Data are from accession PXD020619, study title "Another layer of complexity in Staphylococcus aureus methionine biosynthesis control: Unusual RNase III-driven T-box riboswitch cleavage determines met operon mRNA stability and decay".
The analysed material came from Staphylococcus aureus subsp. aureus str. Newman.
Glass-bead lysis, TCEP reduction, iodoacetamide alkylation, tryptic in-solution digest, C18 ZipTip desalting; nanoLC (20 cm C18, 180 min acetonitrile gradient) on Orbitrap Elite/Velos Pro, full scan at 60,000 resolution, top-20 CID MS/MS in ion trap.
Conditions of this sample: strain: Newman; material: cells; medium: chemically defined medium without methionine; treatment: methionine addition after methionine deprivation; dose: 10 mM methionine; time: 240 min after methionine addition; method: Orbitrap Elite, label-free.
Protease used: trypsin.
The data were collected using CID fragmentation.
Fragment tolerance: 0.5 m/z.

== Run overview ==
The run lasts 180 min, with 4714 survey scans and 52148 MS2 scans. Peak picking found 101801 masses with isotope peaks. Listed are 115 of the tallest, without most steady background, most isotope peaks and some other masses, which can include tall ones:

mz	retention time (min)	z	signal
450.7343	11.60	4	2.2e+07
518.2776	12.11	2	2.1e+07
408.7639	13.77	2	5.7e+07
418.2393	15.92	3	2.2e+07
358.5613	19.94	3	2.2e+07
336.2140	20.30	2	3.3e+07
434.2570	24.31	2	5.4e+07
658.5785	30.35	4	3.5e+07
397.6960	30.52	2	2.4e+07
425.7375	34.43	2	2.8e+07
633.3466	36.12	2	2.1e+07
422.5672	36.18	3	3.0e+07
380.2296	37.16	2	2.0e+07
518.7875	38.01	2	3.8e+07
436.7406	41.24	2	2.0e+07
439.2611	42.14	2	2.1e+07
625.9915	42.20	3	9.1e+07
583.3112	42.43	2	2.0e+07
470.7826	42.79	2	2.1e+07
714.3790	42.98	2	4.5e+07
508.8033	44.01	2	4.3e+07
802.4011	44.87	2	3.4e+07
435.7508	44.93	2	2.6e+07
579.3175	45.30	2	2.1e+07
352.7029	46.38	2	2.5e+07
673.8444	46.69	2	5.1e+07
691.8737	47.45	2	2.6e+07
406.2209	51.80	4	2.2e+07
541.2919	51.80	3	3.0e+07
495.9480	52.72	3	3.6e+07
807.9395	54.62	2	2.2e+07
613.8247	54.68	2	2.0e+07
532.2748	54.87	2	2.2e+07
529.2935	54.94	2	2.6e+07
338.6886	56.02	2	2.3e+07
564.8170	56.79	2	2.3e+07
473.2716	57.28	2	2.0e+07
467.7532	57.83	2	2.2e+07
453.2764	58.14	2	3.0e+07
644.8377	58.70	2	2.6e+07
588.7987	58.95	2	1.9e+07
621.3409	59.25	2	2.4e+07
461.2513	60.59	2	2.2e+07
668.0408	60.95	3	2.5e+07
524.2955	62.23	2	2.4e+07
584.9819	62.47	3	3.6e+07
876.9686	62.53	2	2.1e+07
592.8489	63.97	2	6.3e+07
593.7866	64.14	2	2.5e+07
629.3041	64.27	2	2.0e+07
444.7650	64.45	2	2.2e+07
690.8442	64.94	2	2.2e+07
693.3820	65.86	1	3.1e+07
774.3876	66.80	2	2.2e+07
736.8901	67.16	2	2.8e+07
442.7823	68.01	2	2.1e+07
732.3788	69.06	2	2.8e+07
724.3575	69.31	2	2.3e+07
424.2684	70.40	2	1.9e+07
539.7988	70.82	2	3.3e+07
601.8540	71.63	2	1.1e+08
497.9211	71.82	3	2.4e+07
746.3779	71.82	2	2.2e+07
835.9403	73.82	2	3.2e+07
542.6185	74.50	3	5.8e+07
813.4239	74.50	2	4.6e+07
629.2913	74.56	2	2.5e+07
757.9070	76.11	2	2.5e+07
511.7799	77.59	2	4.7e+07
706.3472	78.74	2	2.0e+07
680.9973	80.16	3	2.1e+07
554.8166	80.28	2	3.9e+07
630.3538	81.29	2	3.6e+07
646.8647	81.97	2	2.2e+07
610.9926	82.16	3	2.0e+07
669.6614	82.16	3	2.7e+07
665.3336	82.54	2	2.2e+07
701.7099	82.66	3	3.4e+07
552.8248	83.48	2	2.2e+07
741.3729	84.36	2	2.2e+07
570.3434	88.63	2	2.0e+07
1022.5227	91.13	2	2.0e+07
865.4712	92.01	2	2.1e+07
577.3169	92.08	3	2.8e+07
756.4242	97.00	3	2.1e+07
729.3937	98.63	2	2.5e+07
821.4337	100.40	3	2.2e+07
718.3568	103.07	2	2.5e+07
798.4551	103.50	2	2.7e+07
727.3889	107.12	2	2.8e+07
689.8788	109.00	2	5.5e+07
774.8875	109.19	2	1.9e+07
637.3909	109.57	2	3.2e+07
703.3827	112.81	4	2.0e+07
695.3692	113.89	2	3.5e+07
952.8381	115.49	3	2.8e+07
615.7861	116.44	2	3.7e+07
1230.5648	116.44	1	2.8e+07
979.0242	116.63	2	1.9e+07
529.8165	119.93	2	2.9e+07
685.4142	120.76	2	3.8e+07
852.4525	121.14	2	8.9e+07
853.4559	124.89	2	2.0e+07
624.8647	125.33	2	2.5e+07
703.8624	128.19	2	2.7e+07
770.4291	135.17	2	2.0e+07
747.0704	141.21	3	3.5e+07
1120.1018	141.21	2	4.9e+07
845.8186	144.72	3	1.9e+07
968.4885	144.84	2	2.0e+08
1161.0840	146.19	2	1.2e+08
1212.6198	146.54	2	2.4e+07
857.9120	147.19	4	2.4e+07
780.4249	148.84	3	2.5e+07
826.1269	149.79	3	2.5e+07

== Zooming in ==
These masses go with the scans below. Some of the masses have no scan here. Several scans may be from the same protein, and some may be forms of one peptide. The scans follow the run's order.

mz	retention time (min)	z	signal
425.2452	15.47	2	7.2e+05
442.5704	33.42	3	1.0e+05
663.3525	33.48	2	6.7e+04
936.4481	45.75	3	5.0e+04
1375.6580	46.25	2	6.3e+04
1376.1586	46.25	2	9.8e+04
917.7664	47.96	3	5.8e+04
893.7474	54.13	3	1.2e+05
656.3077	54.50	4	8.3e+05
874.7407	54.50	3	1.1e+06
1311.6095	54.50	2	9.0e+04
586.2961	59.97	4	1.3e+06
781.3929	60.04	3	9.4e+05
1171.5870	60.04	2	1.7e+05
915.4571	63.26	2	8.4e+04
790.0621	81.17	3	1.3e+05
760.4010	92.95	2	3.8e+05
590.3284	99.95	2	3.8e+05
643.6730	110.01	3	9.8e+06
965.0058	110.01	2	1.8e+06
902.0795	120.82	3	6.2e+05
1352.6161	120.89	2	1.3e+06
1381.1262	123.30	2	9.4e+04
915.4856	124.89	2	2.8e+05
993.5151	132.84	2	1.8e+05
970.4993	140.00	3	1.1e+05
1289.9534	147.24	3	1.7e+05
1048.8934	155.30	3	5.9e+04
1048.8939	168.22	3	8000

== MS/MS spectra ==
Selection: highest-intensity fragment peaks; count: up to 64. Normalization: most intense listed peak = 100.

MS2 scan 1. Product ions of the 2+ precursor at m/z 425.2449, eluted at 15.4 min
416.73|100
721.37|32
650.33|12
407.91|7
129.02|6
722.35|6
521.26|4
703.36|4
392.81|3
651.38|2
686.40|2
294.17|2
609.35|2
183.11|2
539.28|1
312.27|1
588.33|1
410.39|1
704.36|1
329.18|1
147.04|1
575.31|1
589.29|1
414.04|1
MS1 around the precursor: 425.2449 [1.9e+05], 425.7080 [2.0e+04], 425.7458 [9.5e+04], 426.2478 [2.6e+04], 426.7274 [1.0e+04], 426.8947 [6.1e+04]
Sequence: KAEINFK (0.99)
Protein: Aconitate hydratase A (acnA, P63433)
Peak identities:
y6	721.37
y5	650.33
y1-H2O	129.02
y6 13C	722.35
y4	521.26
y5 13C	651.38
b6-NH3	686.40
y2	294.17
b2-NH3	183.11
b3	329.18

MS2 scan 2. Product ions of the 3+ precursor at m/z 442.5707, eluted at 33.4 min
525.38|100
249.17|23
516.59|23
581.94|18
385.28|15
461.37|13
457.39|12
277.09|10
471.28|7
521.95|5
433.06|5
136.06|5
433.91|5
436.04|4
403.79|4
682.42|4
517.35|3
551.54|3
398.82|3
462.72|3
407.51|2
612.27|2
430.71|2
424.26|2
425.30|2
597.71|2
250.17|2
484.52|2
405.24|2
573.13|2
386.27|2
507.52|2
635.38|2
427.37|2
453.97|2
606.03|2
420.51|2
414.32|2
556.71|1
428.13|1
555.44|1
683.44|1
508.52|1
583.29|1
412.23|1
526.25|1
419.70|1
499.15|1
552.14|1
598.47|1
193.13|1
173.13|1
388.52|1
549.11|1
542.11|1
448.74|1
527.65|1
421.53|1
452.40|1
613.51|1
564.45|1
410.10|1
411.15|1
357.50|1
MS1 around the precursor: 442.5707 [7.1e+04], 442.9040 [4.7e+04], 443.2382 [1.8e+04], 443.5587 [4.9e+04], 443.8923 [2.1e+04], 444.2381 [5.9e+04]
Sequence: YLQDH[Carbamidomethyl]QVPIR (0.85)
Protein: Aconitate hydratase A (acnA, P63433)
Peak identities:
y8²⁺	525.38
a2	249.17
y8-H2O²⁺ or y8-NH3²⁺	516.59
y9²⁺	581.94
y3	385.28
y7²⁺	461.37
b2	277.09
b7²⁺	471.28
y6²⁺	403.79
y5	612.27
y3 13C	386.27

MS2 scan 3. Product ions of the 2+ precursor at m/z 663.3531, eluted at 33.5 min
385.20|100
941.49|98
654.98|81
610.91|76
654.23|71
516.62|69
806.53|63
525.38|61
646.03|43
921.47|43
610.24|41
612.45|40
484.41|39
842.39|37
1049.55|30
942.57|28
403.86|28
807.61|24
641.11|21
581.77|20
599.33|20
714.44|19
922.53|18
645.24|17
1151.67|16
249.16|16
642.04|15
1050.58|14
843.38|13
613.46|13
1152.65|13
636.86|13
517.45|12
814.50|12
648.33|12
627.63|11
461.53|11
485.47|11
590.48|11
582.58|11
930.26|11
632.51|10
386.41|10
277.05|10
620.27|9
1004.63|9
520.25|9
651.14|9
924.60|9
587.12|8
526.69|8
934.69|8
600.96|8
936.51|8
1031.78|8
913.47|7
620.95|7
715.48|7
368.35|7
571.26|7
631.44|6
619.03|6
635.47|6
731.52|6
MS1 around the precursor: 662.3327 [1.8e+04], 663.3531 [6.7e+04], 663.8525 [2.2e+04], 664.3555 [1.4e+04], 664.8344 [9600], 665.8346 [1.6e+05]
Same neutral mass as scan 2, at another charge and at about the same time. Recurring here: scan 2's y3, y5, y6²⁺, y7²⁺, y8²⁺ and y9²⁺.
Sequence: YLQDH[Carbamidomethyl]QVPIR (0.90)
Protein: Aconitate hydratase A (acnA, P63433)
Peak identities:
y3	385.20
b7	941.49
prec-H2O²⁺	654.23
y6	806.53
y8²⁺	525.38
y7	921.47
y5	612.45
y4	484.41
b6	842.39
y8	1049.55
b7 13C	942.57
y6²⁺	403.86
y6 13C	807.61
y9²⁺	581.77
b5	714.44
y7 13C	922.53
b9	1151.67
a2	249.16
y8 13C	1050.58
b6 13C	843.38
y5 13C	613.46
b9 13C	1152.65
y7²⁺	461.53
y4 13C	485.47
b4	520.25
a7	913.47
b5 13C	715.48
y3-NH3	368.35

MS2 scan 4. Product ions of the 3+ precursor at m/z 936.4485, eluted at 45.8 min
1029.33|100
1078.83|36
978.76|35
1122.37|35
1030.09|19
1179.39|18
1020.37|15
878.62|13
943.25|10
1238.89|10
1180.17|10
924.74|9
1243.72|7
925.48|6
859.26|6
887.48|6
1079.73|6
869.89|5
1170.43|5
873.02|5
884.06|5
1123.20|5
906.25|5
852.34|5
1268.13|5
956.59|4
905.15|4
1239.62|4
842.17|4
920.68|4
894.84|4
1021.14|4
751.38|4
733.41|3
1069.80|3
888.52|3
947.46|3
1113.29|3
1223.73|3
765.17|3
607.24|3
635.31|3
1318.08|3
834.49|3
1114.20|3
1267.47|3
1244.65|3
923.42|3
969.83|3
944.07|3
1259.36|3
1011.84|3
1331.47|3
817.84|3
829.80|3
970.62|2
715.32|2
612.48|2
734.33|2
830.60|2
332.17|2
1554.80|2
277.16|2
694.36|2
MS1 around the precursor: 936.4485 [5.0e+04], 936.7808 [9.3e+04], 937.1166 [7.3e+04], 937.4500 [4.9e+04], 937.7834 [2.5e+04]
Sequence: SSFENSVTAPAGNQGHGLDKSEFDK[Carbamidomethyl]K (0.45) / SSFENSVTAPAGNQGHGLDK[Carbamidomethyl]SEFDKK (0.10) / SSFENSVTAPAGNQGHGLDKSEFD[Carbamidomethyl]KK (0.05) / SSFENSVTAPAGNQGHGLDKSE[Carbamidomethyl]FDKK (0.05)
Positional isomers that this scan does not fully resolve.
Protein: Aconitate hydratase A (acnA, P63433), if the peptide is right
Peak identities for the first candidate:
y19²⁺	1029.33
y20²⁺	1078.83
y18²⁺	978.76
y21²⁺	1122.37
y22²⁺	1179.39
b10	1020.37
y17²⁺	943.25
b24²⁺	1238.89
y23²⁺	1243.72
b8	852.34
b7	751.38
b7-H2O	733.41
y10	1223.73
b6-NH3	635.31
b9	923.42
y10²⁺	612.48
y2	332.17

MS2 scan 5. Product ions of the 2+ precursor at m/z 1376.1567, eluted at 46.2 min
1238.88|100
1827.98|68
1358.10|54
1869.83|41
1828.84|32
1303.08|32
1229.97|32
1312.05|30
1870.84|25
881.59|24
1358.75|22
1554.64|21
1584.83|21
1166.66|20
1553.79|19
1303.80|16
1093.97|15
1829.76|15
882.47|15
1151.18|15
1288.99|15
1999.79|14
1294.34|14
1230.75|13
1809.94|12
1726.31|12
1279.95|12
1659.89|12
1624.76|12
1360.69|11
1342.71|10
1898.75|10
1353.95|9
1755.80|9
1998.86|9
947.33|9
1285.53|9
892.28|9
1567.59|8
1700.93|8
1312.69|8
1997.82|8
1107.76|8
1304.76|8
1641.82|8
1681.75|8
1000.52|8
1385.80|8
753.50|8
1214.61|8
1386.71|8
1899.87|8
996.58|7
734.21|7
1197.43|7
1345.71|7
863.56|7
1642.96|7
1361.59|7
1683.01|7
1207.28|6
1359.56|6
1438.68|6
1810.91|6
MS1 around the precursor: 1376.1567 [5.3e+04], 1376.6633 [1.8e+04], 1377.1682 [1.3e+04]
Sequence: SSFEN[Deamidated]SVTAPAGNQGHGLDKSEFDKK (0.75) / SSFENSVTAPAGNQGHGLDKSEFDKK isolated at M+1 (0.15)
Deamidation and a 13C precursor both add about 1 Da.
Protein: Aconitate hydratase A (acnA, P63433)
Peak identities for the first candidate:
y17	1827.98
y17 13C	1828.84
b25²⁺	1303.08
y7	881.59
y14-H2O	1584.83
y10	1166.66
y11	1303.80
y7 13C	882.47
y22²⁺	1151.18
y17-H2O	1809.94
y15	1659.89
b17-H2O	1624.76
y12	1360.69
y12-H2O	1342.71
b18	1755.80
y11 13C	1304.76
y15-H2O	1641.82
y19²⁺	1000.52
y6	753.50
y8	996.58
y7-H2O	863.56
y15-H2O 13C	1642.96
y12 13C	1361.59

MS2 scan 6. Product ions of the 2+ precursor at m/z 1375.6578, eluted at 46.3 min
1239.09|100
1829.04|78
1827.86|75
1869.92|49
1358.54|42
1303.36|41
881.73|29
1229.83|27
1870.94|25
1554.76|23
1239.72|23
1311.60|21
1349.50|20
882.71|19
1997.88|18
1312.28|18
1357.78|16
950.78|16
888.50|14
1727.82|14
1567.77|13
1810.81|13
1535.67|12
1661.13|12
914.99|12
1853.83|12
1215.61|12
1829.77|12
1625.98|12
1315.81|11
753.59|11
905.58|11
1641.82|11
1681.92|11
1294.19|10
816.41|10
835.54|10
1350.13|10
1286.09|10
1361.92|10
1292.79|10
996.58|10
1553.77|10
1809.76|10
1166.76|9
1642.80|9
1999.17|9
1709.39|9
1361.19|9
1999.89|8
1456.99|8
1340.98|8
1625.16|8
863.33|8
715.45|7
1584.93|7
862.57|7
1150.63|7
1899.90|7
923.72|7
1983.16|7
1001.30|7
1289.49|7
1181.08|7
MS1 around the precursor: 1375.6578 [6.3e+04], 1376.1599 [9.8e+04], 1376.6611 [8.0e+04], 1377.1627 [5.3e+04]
Sequence: SSFENSVTAPAGNQGHGLDKSEFDKK (0.90)
Protein: Aconitate hydratase A (acnA, P63433)
Peak identities:
y17 13C	1829.04
y17	1827.86
b19	1869.92
y11	1303.36
b19 13C	1870.94
b20	1997.88
b16-NH3	1567.77
y17-NH3	1810.81
y6	753.59
y17-H2O²⁺ or b9-H2O	905.58
b17 or y15-H2O	1641.82
y8	996.58
y17-H2O	1809.76
y10	1166.76
y19	1999.89
y7-H2O	863.33
y22²⁺	1150.63
y19-NH3	1983.16
b23²⁺	1181.08

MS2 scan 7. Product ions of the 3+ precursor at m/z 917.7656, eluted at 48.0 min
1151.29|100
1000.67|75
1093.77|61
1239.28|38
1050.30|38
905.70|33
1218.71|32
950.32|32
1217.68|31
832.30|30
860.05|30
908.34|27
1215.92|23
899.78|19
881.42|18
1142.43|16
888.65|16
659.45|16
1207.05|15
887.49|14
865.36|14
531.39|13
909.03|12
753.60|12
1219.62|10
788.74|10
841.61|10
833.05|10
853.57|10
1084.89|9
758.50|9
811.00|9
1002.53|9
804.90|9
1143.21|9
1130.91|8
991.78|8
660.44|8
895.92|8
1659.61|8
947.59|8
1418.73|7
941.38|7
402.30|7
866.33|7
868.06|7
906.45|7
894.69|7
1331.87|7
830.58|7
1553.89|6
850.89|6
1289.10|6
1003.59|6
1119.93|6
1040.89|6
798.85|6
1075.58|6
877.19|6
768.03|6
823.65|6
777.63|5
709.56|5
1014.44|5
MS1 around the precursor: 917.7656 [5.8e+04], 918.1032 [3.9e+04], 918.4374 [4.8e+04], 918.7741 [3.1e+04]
Sequence: SSFENSVTAPAGN[Deamidated]QGHGLDKSEFDKK (0.30) / SSFEN[Deamidated]SVTAPAGNQGHGLDKSEFDKK (0.30) / SSFENSVTAPAGNQ[Deamidated]GHGLDKSEFDKK (0.20)
Positional isomers that this scan does not fully resolve.
Protein: Aconitate hydratase A (acnA, P63433), if the peptide is right
Peak identities for the first candidate:
y22²⁺	1151.29
y21²⁺	1093.77
b24²⁺	1239.28
y20²⁺	1050.30
y18²⁺	950.32
y24³⁺	860.05
y23²⁺	1215.92
y7	881.42
y23-NH3²⁺ or y23-H2O²⁺	1207.05
y6	753.60
y23³⁺	811.00
b10-H2O	1002.53
y18-H2O²⁺	941.38
y24²⁺	1289.10
b10-H2O 13C	1003.59
y22³⁺	768.03

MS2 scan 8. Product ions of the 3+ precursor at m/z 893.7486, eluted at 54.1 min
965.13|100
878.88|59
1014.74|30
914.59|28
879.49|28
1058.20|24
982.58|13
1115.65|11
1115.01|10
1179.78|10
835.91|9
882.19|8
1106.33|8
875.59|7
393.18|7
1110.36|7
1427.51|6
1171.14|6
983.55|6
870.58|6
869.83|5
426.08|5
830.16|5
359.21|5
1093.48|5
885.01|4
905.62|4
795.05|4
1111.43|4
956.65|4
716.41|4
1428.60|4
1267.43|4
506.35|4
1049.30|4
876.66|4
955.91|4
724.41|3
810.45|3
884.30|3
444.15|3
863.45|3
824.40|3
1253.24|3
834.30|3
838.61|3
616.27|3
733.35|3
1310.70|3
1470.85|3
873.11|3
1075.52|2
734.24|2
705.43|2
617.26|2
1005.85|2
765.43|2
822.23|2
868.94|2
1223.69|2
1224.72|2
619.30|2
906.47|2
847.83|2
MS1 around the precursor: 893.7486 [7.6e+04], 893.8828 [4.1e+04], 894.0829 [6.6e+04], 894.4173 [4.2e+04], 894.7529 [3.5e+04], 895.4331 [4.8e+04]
Sequence: SSFENSVTAPAGNQGHGLDK[Carbamidomethyl]SEFDK (0.35) / SSFENSVTAPAGNQGHGLDKSEFD[Carbamidomethyl]K (0.15) / SSFENSVTAPAGNQGHGLDKSE[Carbamidomethyl]FDK (0.15) / SSFENSVTAPAGNQGH[Carbamidomethyl]GLDKSEFDK (0.05)
Positional isomers that this scan does not fully resolve.
Protein: Aconitate hydratase A (acnA, P63433), if the peptide is right
Peak identities for the first candidate:
y18²⁺	965.13
y16²⁺	878.88
y19²⁺	1014.74
y17²⁺	914.59
y20²⁺	1058.20
y21²⁺	1115.01
y22²⁺	1179.78
y23³⁺	835.91
y14²⁺	795.05
b15²⁺	724.41
y6	810.45
y23²⁺	1253.24
b8-H2O	834.30
b7-H2O	733.35

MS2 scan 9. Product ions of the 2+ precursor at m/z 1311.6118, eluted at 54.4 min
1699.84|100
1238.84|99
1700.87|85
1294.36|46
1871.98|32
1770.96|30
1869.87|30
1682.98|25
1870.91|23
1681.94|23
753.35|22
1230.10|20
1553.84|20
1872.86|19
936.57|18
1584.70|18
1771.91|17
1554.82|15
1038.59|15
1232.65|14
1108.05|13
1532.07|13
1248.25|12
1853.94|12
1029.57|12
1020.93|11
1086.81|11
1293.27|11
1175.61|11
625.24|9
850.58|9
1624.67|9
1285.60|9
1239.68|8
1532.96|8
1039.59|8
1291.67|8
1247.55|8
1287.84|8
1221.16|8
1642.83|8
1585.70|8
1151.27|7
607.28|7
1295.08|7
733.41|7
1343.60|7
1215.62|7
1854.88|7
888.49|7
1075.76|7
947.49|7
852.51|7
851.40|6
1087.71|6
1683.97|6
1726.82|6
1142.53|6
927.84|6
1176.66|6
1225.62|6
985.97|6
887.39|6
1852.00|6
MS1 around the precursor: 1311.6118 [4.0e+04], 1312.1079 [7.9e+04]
Relative to scan 6, this peptide measures about 128.09 Da lighter. Shared peaks include that scan's b19. Moved by the same mass: scan 6's y6 to 625.24 (y5 here), y10 to 1038.59 (y9 here), y11 to 1175.61 (y10 here), y17 to 1699.84 (y16 here), y19 to 1871.98 (y18 here).
Sequence: SSFENSVTAPAGNQGHGLDKSEFDK (0.99)
Protein: Aconitate hydratase A (acnA, P63433)
Peak identities:
y16	1699.84
b24²⁺	1238.84
y16 13C	1700.87
y18	1871.98
y17	1770.96
b19	1869.87
y16-H2O 13C	1682.98
b19 13C	1870.91
y16-H2O	1681.94
y6	753.35
y18 13C	1872.86
y18²⁺	936.57
b16	1584.70
y17 13C	1771.91
y9	1038.59
y11	1232.65
y18-H2O	1853.94
y20²⁺	1029.57
y21²⁺	1086.81
y10	1175.61
y5	625.24
y16²⁺	850.58
b17-NH3	1624.67
y9 13C	1039.59
y22²⁺	1151.27
y5-H2O	607.28
b7-H2O	733.41
y12-NH3	1343.60
b8	852.51
a18	1726.82
y10 13C	1176.66
y19²⁺	985.97
b19-H2O	1852.00

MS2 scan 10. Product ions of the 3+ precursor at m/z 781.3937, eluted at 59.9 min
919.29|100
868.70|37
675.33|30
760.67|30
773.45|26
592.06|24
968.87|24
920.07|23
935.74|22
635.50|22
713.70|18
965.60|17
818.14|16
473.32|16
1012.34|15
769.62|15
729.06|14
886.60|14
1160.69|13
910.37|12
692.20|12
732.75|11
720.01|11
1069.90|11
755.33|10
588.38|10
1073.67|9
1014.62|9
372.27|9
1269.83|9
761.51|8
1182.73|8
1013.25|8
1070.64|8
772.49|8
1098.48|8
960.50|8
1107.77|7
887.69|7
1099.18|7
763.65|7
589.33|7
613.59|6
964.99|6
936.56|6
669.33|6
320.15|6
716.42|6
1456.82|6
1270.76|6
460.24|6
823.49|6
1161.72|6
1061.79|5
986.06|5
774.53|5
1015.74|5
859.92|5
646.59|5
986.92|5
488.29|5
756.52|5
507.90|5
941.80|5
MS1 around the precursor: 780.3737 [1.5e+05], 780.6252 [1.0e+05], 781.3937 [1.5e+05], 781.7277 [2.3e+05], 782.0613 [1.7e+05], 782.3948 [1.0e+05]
Sequence: FGDSVTTDHISPAGAIGKDTPAGK (0.99)
Protein: Aconitate hydratase A (acnA, P63433)
Peak identities:
y19²⁺	919.29
y18²⁺	868.70
y21³⁺	675.33
y16²⁺	760.67
y8	773.45
y13²⁺	592.06
y20²⁺	968.87
b19²⁺	935.74
y14²⁺	635.50
y22³⁺ or b22³⁺	713.70
y17²⁺	818.14
y5	473.32
y21²⁺	1012.34
b15²⁺	729.06
y9	886.60
b11	1160.69
y19-H2O²⁺ or y19-NH3²⁺	910.37
y15²⁺	692.20
y23³⁺ or b23³⁺	732.75
b15-H2O²⁺	720.01
y22²⁺ or b22²⁺	1069.90
y8-H2O	755.33
y6	588.38
b10	1073.67
y11	1014.62
y4	372.27
y14	1269.83
y13	1182.73
b9	960.50
y9 13C	887.69
b3	320.15
y7	716.42
b15	1456.82
y14 13C	1270.76
b8	823.49
b11 13C	1161.72
b20²⁺	986.06
y8 13C	774.53
y11 13C	1015.74
b5-H2O	488.29
y11²⁺	507.90

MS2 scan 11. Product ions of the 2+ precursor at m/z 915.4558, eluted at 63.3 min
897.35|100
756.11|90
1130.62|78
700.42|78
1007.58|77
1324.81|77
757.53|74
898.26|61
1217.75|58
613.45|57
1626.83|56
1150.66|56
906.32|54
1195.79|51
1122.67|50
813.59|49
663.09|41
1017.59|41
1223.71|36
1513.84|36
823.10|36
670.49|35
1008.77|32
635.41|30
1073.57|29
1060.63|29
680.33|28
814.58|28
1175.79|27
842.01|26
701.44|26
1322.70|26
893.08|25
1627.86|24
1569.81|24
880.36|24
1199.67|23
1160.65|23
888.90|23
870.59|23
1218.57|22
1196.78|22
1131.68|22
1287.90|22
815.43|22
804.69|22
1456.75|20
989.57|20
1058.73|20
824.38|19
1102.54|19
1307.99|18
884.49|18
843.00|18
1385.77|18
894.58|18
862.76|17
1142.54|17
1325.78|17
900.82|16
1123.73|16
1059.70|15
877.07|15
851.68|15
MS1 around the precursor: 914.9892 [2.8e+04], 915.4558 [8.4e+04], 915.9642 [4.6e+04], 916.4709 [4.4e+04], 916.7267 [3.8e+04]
Sequence: FGDSVTTDH[Carbamidomethyl]ISPAGAIGK (0.60) / FGDSVTTDHISPAGAIGK[Carbamidomethyl] (0.05)
Positional isomers that this scan does not fully resolve.
Protein: Aconitate hydratase A (acnA, P63433), if the peptide is right
Peak identities for the first candidate:
y15²⁺	756.11
b10	1130.62
y8	700.42
y10	1007.58
y13	1324.81
b15²⁺	757.53
b11	1217.75
y7	613.45
b16	1626.83
prec-H2O²⁺	906.32
y11	1122.67
y9	813.59
y13²⁺	663.09
b9	1017.59
y12	1223.71
b15	1513.84
y10 13C	1008.77
a7	680.33
y9 13C	814.58
y17²⁺	842.01
y8 13C	701.44
b16 13C	1627.86
b11-H2O	1199.67
b11 13C	1218.57
b10 13C	1131.68
b13	1385.77
y13 13C	1325.78
y11 13C	1123.73

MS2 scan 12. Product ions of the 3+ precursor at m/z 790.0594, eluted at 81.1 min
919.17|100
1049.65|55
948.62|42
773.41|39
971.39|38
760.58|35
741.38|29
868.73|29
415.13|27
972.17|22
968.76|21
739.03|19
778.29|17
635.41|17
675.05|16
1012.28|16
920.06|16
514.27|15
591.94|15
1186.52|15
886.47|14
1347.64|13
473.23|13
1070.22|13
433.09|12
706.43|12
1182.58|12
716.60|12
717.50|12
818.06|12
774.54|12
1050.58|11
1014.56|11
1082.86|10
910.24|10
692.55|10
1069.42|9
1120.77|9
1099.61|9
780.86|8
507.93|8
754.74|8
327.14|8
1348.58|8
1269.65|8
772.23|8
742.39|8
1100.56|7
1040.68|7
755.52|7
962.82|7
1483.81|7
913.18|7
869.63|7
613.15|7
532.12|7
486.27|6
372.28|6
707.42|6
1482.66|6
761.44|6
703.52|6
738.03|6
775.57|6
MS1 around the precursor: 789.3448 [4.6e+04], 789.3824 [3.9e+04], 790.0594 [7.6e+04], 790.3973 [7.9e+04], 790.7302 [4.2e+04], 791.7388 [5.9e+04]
Compared with scan 10, the neutral mass is about 26.00 Da heavier. Shared peaks include scan 10's y14, y14²⁺, y16²⁺, y18²⁺, y19²⁺, y20²⁺, y21²⁺ and y21³⁺. Moved by the same mass, divided by the ion's charge: scan 10's b10 to 1099.61, b11 to 1186.52, b15 to 1482.66, b19²⁺ to 948.62.
Sequence: [Delta:H(2)C(2)]-FGDSVTTDHISPAGAIGKDTPAGK (0.85)
Protein: Aconitate hydratase A (acnA, P63433)
Peak identities:
y19²⁺	919.17
b19²⁺	948.62
y8	773.41
y16²⁺	760.58
y18²⁺	868.73
b4-H2O	415.13
y20²⁺	968.76
y14²⁺	635.41
y21³⁺	675.05
y21²⁺	1012.28
b5-H2O	514.27
y13²⁺	591.94
b11	1186.52
y9	886.47
y5	473.23
b4	433.09
b14²⁺	706.43
y13	1182.58
y17²⁺ or b17-H2O²⁺	818.06
y8 13C	774.54
y11	1014.56
b22²⁺	1082.86
y22²⁺	1069.42
b10	1099.61
y14	1269.65
b10 13C	1100.56
b15 13C	1483.81
y19³⁺	613.15
b5	532.12
y4	372.28
b15	1482.66

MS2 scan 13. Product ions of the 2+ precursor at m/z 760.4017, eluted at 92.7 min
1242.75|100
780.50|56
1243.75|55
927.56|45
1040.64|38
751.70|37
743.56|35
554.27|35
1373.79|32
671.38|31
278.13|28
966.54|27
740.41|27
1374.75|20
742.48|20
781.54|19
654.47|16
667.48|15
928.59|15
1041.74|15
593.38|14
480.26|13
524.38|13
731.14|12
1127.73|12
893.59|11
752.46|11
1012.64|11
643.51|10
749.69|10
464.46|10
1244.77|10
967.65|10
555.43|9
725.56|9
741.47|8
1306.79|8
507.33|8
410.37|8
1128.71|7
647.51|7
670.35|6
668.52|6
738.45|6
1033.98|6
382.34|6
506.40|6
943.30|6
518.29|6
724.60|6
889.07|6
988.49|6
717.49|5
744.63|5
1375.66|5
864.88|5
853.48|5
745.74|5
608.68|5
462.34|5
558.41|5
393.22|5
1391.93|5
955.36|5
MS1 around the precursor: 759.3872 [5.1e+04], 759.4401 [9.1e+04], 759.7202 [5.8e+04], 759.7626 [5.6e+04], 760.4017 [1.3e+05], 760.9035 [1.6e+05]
Sequence: [Carbamidomethyl]-RPQDLIFLSDMK (0.75) / RPQD[Carbamidomethyl]LIFLSDMK (0.10)
Positional isomers that this scan does not fully resolve.
Protein: Aconitate hydratase A (acnA, P63433)
Peak identities for the first candidate:
b10	1242.75
b6	780.50
b10 13C	1243.75
b7	927.56
b8	1040.64
prec-H2O²⁺	751.70
b4	554.27
b11	1373.79
y2	278.13
y8	966.54
y6	740.41
b11 13C	1374.75
b6 13C	781.54
b5	667.48
b7 13C	928.59
b8 13C	1041.74
y5	593.38
y4	480.26
b9	1127.73
a8	1012.64
b7²⁺	464.46
y8 13C	967.65
b4 13C	555.43
y6 13C	741.47
y11	1306.79
b9 13C	1128.71
b5 13C	668.52
y7	853.48
y4-H2O	462.34
y3	393.22

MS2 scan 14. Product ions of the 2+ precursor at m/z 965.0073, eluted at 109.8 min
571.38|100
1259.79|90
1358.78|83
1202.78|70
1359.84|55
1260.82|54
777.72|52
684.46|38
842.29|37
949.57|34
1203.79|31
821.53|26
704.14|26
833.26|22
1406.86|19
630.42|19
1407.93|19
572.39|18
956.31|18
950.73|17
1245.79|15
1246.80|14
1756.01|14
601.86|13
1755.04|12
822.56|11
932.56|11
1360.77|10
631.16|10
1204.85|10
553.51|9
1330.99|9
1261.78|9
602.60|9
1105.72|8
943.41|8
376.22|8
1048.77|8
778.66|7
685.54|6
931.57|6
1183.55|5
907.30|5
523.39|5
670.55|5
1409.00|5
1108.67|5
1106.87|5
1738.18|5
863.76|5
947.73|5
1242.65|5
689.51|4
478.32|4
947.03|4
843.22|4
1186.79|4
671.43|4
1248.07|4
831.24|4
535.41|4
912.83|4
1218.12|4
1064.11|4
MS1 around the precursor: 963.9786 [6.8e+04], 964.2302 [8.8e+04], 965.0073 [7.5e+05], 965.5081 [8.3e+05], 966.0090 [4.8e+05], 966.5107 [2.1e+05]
Sequence: FVEFFGPGVQHLPLADR (0.99)
Protein: Aconitate hydratase A (acnA, P63433)
Peak identities:
y5	571.38
y12	1259.79
b12	1358.78
y11	1202.78
b12 13C	1359.84
y12 13C	1260.82
y14²⁺	777.72
y6	684.46
y15²⁺	842.29
y8	949.57
y11 13C	1203.79
y7	821.53
y13²⁺	704.14
y15-H2O²⁺	833.26
y13	1406.86
y12²⁺	630.42
y13 13C	1407.93
y5 13C	572.39
prec-H2O²⁺	956.31
y8 13C	950.73
b11	1245.79
b11 13C	1246.80
b16 13C	1756.01
y11²⁺	601.86
b16	1755.04
y7 13C	822.56
y8-NH3	932.56
y10²⁺	553.51
y10	1105.72
b3	376.22
y9	1048.77
y6 13C	685.54
y8-H2O	931.57
b4	523.39
b5	670.55
b10	1108.67
y10 13C	1106.87

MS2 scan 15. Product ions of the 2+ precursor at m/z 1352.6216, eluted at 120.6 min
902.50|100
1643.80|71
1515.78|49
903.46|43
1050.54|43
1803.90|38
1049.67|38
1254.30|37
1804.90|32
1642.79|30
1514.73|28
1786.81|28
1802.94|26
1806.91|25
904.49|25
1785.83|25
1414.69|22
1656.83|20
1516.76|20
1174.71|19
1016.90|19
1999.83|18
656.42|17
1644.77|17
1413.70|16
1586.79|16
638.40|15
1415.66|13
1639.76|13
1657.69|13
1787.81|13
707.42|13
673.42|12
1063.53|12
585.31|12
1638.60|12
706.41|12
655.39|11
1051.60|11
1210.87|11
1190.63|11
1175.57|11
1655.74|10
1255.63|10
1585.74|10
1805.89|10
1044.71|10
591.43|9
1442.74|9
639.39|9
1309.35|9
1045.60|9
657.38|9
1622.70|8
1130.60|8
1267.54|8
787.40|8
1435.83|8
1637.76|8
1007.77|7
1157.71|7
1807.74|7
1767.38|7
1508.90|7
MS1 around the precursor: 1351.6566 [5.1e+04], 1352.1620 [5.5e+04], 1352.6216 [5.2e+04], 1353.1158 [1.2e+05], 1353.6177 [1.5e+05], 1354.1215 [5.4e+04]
Sequence: ATIANMAPEYGATC[Carbamidomethyl]GFFPVDDESLK (0.99)
Protein: Aconitate hydratase A (acnA, P63433)
Peak identities:
y8	902.50
y8 13C	903.46
y9	1049.67
y15	1642.79
y13	1514.73
b17-NH3 13C	1786.81
b17	1802.94
b17-NH3	1785.83
y21²⁺	1174.71
b7-NH3	656.42
y12	1413.70
y12²⁺	707.42
b7	673.42
b6-NH3	585.31
y6	706.41
b7-H2O	655.39
b12	1190.63
b16	1655.74
y14	1585.74
y16	1805.89
y5	591.43
b7-NH3 13C	657.38
y7-H2O	787.40
b16-H2O	1637.76
y18-H2O²⁺	1007.77
b15	1508.90

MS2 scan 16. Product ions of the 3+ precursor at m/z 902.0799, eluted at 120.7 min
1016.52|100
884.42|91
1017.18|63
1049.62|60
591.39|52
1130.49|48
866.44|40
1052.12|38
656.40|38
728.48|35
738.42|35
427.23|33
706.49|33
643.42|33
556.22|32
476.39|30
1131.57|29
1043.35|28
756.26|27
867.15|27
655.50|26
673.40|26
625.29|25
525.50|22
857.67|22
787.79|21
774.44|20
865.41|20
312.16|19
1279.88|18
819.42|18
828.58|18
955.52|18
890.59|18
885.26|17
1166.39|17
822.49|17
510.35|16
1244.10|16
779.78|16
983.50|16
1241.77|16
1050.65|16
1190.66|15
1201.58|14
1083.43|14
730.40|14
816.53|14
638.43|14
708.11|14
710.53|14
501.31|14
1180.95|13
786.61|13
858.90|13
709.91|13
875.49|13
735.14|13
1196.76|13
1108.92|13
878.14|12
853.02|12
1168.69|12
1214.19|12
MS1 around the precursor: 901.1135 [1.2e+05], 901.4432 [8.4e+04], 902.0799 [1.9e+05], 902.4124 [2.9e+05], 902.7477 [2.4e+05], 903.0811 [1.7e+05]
The same neutral mass as scan 15, at another charge and at about the same time. The peaks in common include that scan's b7, b12, y5, y6 and y9.
Sequence: ATIANMAPEYGATC[Carbamidomethyl]GFFPVDDESLK (0.90)
Protein: Aconitate hydratase A (acnA, P63433)
Peak identities:
y18²⁺	1016.52
y9	1049.62
y5	591.39
y19²⁺	1052.12
b7-NH3	656.40
y6	706.49
y4	476.39
b7-H2O	655.50
b7	673.40
y9²⁺	525.50
b24²⁺	1279.88
b16-H2O²⁺	819.42
b16²⁺	828.58
y9 13C	1050.65
b12	1190.66
y10	1196.76
b23-H2O²⁺	1214.19

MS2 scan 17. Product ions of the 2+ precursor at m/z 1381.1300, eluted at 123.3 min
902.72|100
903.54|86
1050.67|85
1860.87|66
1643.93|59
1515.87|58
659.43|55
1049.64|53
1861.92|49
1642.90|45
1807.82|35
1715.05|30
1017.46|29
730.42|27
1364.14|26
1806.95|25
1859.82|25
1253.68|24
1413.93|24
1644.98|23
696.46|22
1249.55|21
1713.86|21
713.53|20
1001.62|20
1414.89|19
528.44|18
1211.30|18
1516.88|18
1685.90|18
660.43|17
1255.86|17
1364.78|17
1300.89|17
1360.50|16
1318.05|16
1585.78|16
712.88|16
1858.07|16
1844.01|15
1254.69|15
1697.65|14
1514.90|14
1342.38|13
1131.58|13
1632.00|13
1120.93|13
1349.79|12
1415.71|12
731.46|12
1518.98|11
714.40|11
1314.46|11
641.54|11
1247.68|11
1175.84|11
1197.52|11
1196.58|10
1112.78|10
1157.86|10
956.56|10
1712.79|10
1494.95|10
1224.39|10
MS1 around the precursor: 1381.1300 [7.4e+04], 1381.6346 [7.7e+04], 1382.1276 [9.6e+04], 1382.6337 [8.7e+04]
Against scan 15, this peptide measures about 57.02 Da heavier. Shared peaks include that scan's y8, y9, y13, y14 and y15. Moved by the same mass: that scan's b7 to 730.42, b12 to 1247.68, b16 to 1712.79, b17 to 1859.82.
Sequence: [Carbamidomethyl]-ATIANMAPEYGATC[Carbamidomethyl]GFFPVDDESLK (0.70)
Protein: Aconitate hydratase A (acnA, P63433), if the peptide is right
Peak identities:
y8	902.72
b6	659.43
y9	1049.64
y15	1642.90
b7	730.42
b17	1859.82
y11	1253.68
b7-NH3	713.53
b5	528.44
b6 13C	660.43
y14	1585.78
y11 13C	1254.69
y13	1514.90
b7 13C	731.46
b7-NH3 13C	714.40
b12	1247.68
y10	1196.58
b9	956.56
b16	1712.79

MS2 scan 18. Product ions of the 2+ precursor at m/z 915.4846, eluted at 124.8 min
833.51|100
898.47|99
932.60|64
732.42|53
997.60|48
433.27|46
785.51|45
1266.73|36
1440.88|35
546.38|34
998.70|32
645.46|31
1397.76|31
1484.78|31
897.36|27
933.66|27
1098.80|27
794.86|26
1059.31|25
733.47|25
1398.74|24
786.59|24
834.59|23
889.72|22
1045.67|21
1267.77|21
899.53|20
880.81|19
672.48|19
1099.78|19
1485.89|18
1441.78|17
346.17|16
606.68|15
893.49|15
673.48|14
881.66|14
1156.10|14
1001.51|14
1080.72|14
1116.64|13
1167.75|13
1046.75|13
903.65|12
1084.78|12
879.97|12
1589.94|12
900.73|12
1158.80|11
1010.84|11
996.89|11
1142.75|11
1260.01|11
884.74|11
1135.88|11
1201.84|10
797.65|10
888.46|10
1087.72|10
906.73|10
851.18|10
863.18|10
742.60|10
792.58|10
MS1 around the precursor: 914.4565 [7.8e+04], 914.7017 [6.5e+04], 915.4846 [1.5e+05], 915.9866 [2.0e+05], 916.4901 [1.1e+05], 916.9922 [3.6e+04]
Sequence: [Carbamidomethyl]-AIADEDLLVTSVLSGNR (0.65)
Protein: Aconitate hydratase A (acnA, P63433), if the peptide is right
Peak identities:
y8	833.51
b8	898.47
y9	932.60
y7	732.42
b9	997.60
y4	433.27
b7	785.51
b12-H2O	1266.73
y5	546.38
b9 13C	998.70
y6	645.46
b13	1397.76
b14	1484.78
y9 13C	933.66
y7 13C	733.47
b13 13C	1398.74
b7 13C	786.59
y8 13C	834.59
y10	1045.67
b12-H2O 13C	1267.77
b8 13C	899.53
b6	672.48
b14 13C	1485.89
y3	346.17
b10-H2O	1080.72
b11-H2O	1167.75
y10 13C	1046.75
y11	1158.80
prec-H2O²⁺	906.73

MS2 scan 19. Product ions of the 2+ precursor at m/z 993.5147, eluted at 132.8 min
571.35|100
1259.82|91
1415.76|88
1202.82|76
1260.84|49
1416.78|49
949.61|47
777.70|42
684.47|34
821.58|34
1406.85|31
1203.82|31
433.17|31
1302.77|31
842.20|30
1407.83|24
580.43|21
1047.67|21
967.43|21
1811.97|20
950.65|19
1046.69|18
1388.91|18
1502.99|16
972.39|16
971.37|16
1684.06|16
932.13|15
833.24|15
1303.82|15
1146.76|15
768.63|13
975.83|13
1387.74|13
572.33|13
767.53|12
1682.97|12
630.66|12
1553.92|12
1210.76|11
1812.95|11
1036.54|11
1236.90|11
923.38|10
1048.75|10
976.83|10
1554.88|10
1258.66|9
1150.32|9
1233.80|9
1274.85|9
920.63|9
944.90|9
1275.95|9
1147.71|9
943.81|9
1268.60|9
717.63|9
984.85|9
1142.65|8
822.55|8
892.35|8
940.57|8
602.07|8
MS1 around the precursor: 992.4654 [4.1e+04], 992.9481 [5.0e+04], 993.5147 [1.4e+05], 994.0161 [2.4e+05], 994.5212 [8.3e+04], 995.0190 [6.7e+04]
Against scan 14, the neutral mass is about 57.01 Da heavier. Shared peaks include scan 14's y8, y11, y11²⁺, y12, y12²⁺, y13, y14²⁺ and y15²⁺. Moved by the same mass: that scan's b3 to 433.17, b4 to 580.43, b11 to 1302.77, b12 to 1415.76, b16 to 1811.97.
Sequence: [Carbamidomethyl]-FVEFFGPGVQHLPLADR (0.70)
Protein: Aconitate hydratase A (acnA, P63433), if the peptide is right
Peak identities:
y5	571.35
y12	1259.82
b12	1415.76
y11	1202.82
y12 13C	1260.84
b12 13C	1416.78
y8	949.61
y14²⁺	777.70
y6	684.47
y7	821.58
y13	1406.85
y11 13C	1203.82
b3	433.17
b11	1302.77
y15²⁺	842.20
y13 13C	1407.83
b4	580.43
b16	1811.97
y8 13C	950.65
y13-H2O	1388.91
y15 13C	1684.06
b11 13C	1303.82
y14-H2O²⁺	768.63
y5 13C	572.33
y15	1682.97
y12²⁺	630.66
y14	1553.92
b16 13C	1812.95
y14 13C	1554.88
prec-H2O²⁺	984.85
y7 13C	822.55
y11²⁺	602.07

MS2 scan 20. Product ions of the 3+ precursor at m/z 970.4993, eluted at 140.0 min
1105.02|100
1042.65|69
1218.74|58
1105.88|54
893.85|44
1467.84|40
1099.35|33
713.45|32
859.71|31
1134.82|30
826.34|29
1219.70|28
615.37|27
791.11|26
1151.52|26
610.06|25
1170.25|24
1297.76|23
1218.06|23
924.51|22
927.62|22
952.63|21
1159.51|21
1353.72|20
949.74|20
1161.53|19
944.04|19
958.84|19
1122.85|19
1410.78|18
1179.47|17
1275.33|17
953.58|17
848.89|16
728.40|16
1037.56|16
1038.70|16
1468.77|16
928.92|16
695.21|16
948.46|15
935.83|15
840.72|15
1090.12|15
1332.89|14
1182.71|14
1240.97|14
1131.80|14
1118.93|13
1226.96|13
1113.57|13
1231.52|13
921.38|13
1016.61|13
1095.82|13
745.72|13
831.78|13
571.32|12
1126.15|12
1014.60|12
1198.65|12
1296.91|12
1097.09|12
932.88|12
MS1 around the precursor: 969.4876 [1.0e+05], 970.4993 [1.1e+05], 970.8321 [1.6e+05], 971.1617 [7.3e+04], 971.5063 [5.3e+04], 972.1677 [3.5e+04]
Sequence: TGDIAIAAITSC[Carbamidomethyl]TNTSNPYVMLGAGLVAK (0.99)
Protein: Aconitate hydratase A (acnA, P63433)
Peak identities:
y20²⁺	1042.65
y12	1218.74
y21²⁺	1099.35
b8	713.45
y9	859.71
y22²⁺	1134.82
b9	826.34
y12 13C	1219.70
y7	615.37
y12²⁺	610.06
y23²⁺	1170.25
b10	927.62
y8	728.40
y18²⁺	948.46
y13	1332.89
b25²⁺	1240.97
y24²⁺	1226.96
b6	571.32
b11	1014.60

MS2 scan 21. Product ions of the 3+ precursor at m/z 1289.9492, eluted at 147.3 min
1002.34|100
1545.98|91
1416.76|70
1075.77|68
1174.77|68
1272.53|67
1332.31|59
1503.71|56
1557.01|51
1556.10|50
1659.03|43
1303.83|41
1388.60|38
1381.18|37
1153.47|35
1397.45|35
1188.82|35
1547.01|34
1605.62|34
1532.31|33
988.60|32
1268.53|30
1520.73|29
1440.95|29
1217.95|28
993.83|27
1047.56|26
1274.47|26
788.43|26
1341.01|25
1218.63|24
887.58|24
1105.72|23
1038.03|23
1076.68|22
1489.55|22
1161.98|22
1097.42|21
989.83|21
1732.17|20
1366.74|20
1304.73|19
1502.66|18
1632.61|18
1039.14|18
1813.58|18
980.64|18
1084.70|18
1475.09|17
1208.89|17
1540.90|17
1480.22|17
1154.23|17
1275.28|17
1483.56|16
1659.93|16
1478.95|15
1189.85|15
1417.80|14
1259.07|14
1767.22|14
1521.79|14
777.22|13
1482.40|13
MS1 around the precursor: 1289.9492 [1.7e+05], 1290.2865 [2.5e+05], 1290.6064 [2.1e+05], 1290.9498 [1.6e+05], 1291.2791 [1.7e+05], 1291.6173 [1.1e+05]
Sequence: QNHMFFDVEKEDPNYTDVIELDLSTVEASLSGPK (0.90)
Protein: Aconitate hydratase A (acnA, P63433)
Peak identities:
y15	1545.98
y14	1416.76
y11	1075.77
y22²⁺	1174.77
b12-NH3	1503.71
y16	1659.03
y13	1303.83
b23²⁺	1397.45
y12	1188.82
y15 13C	1547.01
b27²⁺	1605.62
y28²⁺	1532.31
y10	988.60
b12	1520.73
b24²⁺	1440.95
y8 or b6-NH3	788.43
b22²⁺	1341.01
y9	887.58
b18²⁺	1105.72
y11 13C	1076.68
y13 13C	1304.73
y27²⁺	1475.09
b26²⁺	1540.90
y16 13C	1659.93
y12 13C	1189.85
y14 13C	1417.80
b12 13C	1521.79
b25-H2O²⁺	1482.40

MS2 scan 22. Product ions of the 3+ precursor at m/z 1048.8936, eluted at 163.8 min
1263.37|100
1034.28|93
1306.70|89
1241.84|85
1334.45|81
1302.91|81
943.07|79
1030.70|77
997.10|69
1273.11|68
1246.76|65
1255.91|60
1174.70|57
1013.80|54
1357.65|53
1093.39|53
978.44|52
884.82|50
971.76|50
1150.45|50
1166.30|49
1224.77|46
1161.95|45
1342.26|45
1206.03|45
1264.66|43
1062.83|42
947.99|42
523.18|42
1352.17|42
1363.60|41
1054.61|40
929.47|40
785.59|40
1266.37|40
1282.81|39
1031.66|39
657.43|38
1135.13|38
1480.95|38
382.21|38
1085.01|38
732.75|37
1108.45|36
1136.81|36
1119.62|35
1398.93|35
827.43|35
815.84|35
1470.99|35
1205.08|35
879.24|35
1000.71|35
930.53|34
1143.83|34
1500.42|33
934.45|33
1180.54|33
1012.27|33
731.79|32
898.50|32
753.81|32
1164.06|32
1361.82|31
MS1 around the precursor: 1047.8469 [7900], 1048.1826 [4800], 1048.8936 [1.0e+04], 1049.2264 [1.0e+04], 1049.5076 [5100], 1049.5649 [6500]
Sequence: ANYLASPQLVVAYALAGTVDIDLQNEPIGK isolated at M+1 (0.65) / ANYLASPQ[Deamidated]LVVAYALAGTVDIDLQNEPIGK (0.15)
Deamidation and a 13C precursor both add about 1 Da.
Protein: Aconitate hydratase A (acnA, P63433), if the peptide is right
Peak identities for the first candidate:
y25²⁺	1306.70
y11	1241.84
y22²⁺	1150.45
y15²⁺ or y7	785.59
y6	657.43
b28²⁺	1470.99
b23²⁺	1180.54
y8	898.50

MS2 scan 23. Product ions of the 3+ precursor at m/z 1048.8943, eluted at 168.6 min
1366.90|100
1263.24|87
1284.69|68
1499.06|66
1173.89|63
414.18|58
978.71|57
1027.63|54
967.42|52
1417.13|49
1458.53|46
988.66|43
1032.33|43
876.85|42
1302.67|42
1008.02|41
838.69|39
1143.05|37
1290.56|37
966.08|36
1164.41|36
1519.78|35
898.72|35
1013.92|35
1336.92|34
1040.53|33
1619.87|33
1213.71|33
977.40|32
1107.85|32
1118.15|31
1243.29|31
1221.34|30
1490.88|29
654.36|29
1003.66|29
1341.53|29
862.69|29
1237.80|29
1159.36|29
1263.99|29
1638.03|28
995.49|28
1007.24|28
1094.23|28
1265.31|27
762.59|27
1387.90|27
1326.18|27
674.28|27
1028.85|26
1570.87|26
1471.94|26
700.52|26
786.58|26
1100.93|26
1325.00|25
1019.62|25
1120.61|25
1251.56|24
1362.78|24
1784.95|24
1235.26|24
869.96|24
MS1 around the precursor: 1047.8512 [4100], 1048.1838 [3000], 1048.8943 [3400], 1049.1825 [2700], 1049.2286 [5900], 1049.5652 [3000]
Sequence: unassigned

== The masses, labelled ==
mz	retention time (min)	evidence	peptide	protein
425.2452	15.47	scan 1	KAEINFK	acnA
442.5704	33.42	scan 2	YLQDH[Carbamidomethyl]QVPIR	acnA
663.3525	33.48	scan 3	YLQDH[Carbamidomethyl]QVPIR	acnA
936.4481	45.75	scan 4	SSFENSVTAPAGNQGHGLDKSEFDK[Carbamidomethyl]K (only a guess)	acnA, if the peptide is right
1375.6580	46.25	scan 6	SSFENSVTAPAGNQGHGLDKSEFDKK	acnA
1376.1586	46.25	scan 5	SSFEN[Deamidated]SVTAPAGNQGHGLDKSEFDKK (uncertain)	acnA
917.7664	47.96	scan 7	SSFENSVTAPAGN[Deamidated]QGHGLDKSEFDKK (only a guess)	acnA, if the peptide is right
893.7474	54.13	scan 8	SSFENSVTAPAGNQGHGLDK[Carbamidomethyl]SEFDK (only a guess)	acnA, if the peptide is right
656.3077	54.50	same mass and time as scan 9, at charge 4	SSFENSVTAPAGNQGHGLDKSEFDK	acnA
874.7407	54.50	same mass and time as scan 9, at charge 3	SSFENSVTAPAGNQGHGLDKSEFDK	acnA
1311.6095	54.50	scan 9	SSFENSVTAPAGNQGHGLDKSEFDK	acnA
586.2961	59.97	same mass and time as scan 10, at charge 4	FGDSVTTDHISPAGAIGKDTPAGK	acnA
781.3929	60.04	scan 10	FGDSVTTDHISPAGAIGKDTPAGK	acnA
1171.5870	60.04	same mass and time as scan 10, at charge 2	FGDSVTTDHISPAGAIGKDTPAGK	acnA
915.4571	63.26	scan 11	FGDSVTTDH[Carbamidomethyl]ISPAGAIGK (uncertain)	acnA, if the peptide is right
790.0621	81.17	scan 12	[Delta:H(2)C(2)]-FGDSVTTDHISPAGAIGKDTPAGK	acnA
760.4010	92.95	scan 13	[Carbamidomethyl]-RPQDLIFLSDMK (site uncertain)	acnA
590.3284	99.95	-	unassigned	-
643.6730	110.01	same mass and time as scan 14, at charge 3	FVEFFGPGVQHLPLADR	acnA
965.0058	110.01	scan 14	FVEFFGPGVQHLPLADR	acnA
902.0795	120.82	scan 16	ATIANMAPEYGATC[Carbamidomethyl]GFFPVDDESLK	acnA
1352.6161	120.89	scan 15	ATIANMAPEYGATC[Carbamidomethyl]GFFPVDDESLK	acnA
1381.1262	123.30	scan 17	[Carbamidomethyl]-ATIANMAPEYGATC[Carbamidomethyl]GFFPVDDESLK (uncertain)	acnA, if the peptide is right
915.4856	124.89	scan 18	[Carbamidomethyl]-AIADEDLLVTSVLSGNR (uncertain)	acnA, if the peptide is right
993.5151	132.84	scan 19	[Carbamidomethyl]-FVEFFGPGVQHLPLADR (uncertain)	acnA, if the peptide is right
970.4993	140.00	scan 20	TGDIAIAAITSC[Carbamidomethyl]TNTSNPYVMLGAGLVAK	acnA
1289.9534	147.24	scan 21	QNHMFFDVEKEDPNYTDVIELDLSTVEASLSGPK	acnA
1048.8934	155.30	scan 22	ANYLASPQLVVAYALAGTVDIDLQNEPIGK isolated at M+1 (uncertain)	acnA, if the peptide is right
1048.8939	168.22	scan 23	unassigned	-

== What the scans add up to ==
- Scans 1, 2, 3, 5, 6, 9, 10, 12, 13, 14, 15, 16, 20 and 21: 10 peptides of Aconitate hydratase A (acnA, P63433). These scans cover residues 284-325, 346-423, 432-460 and 677-710 of its 901 residues. Scans 4, 7, 8, 11, 17, 18, 19 and 22 may belong here too.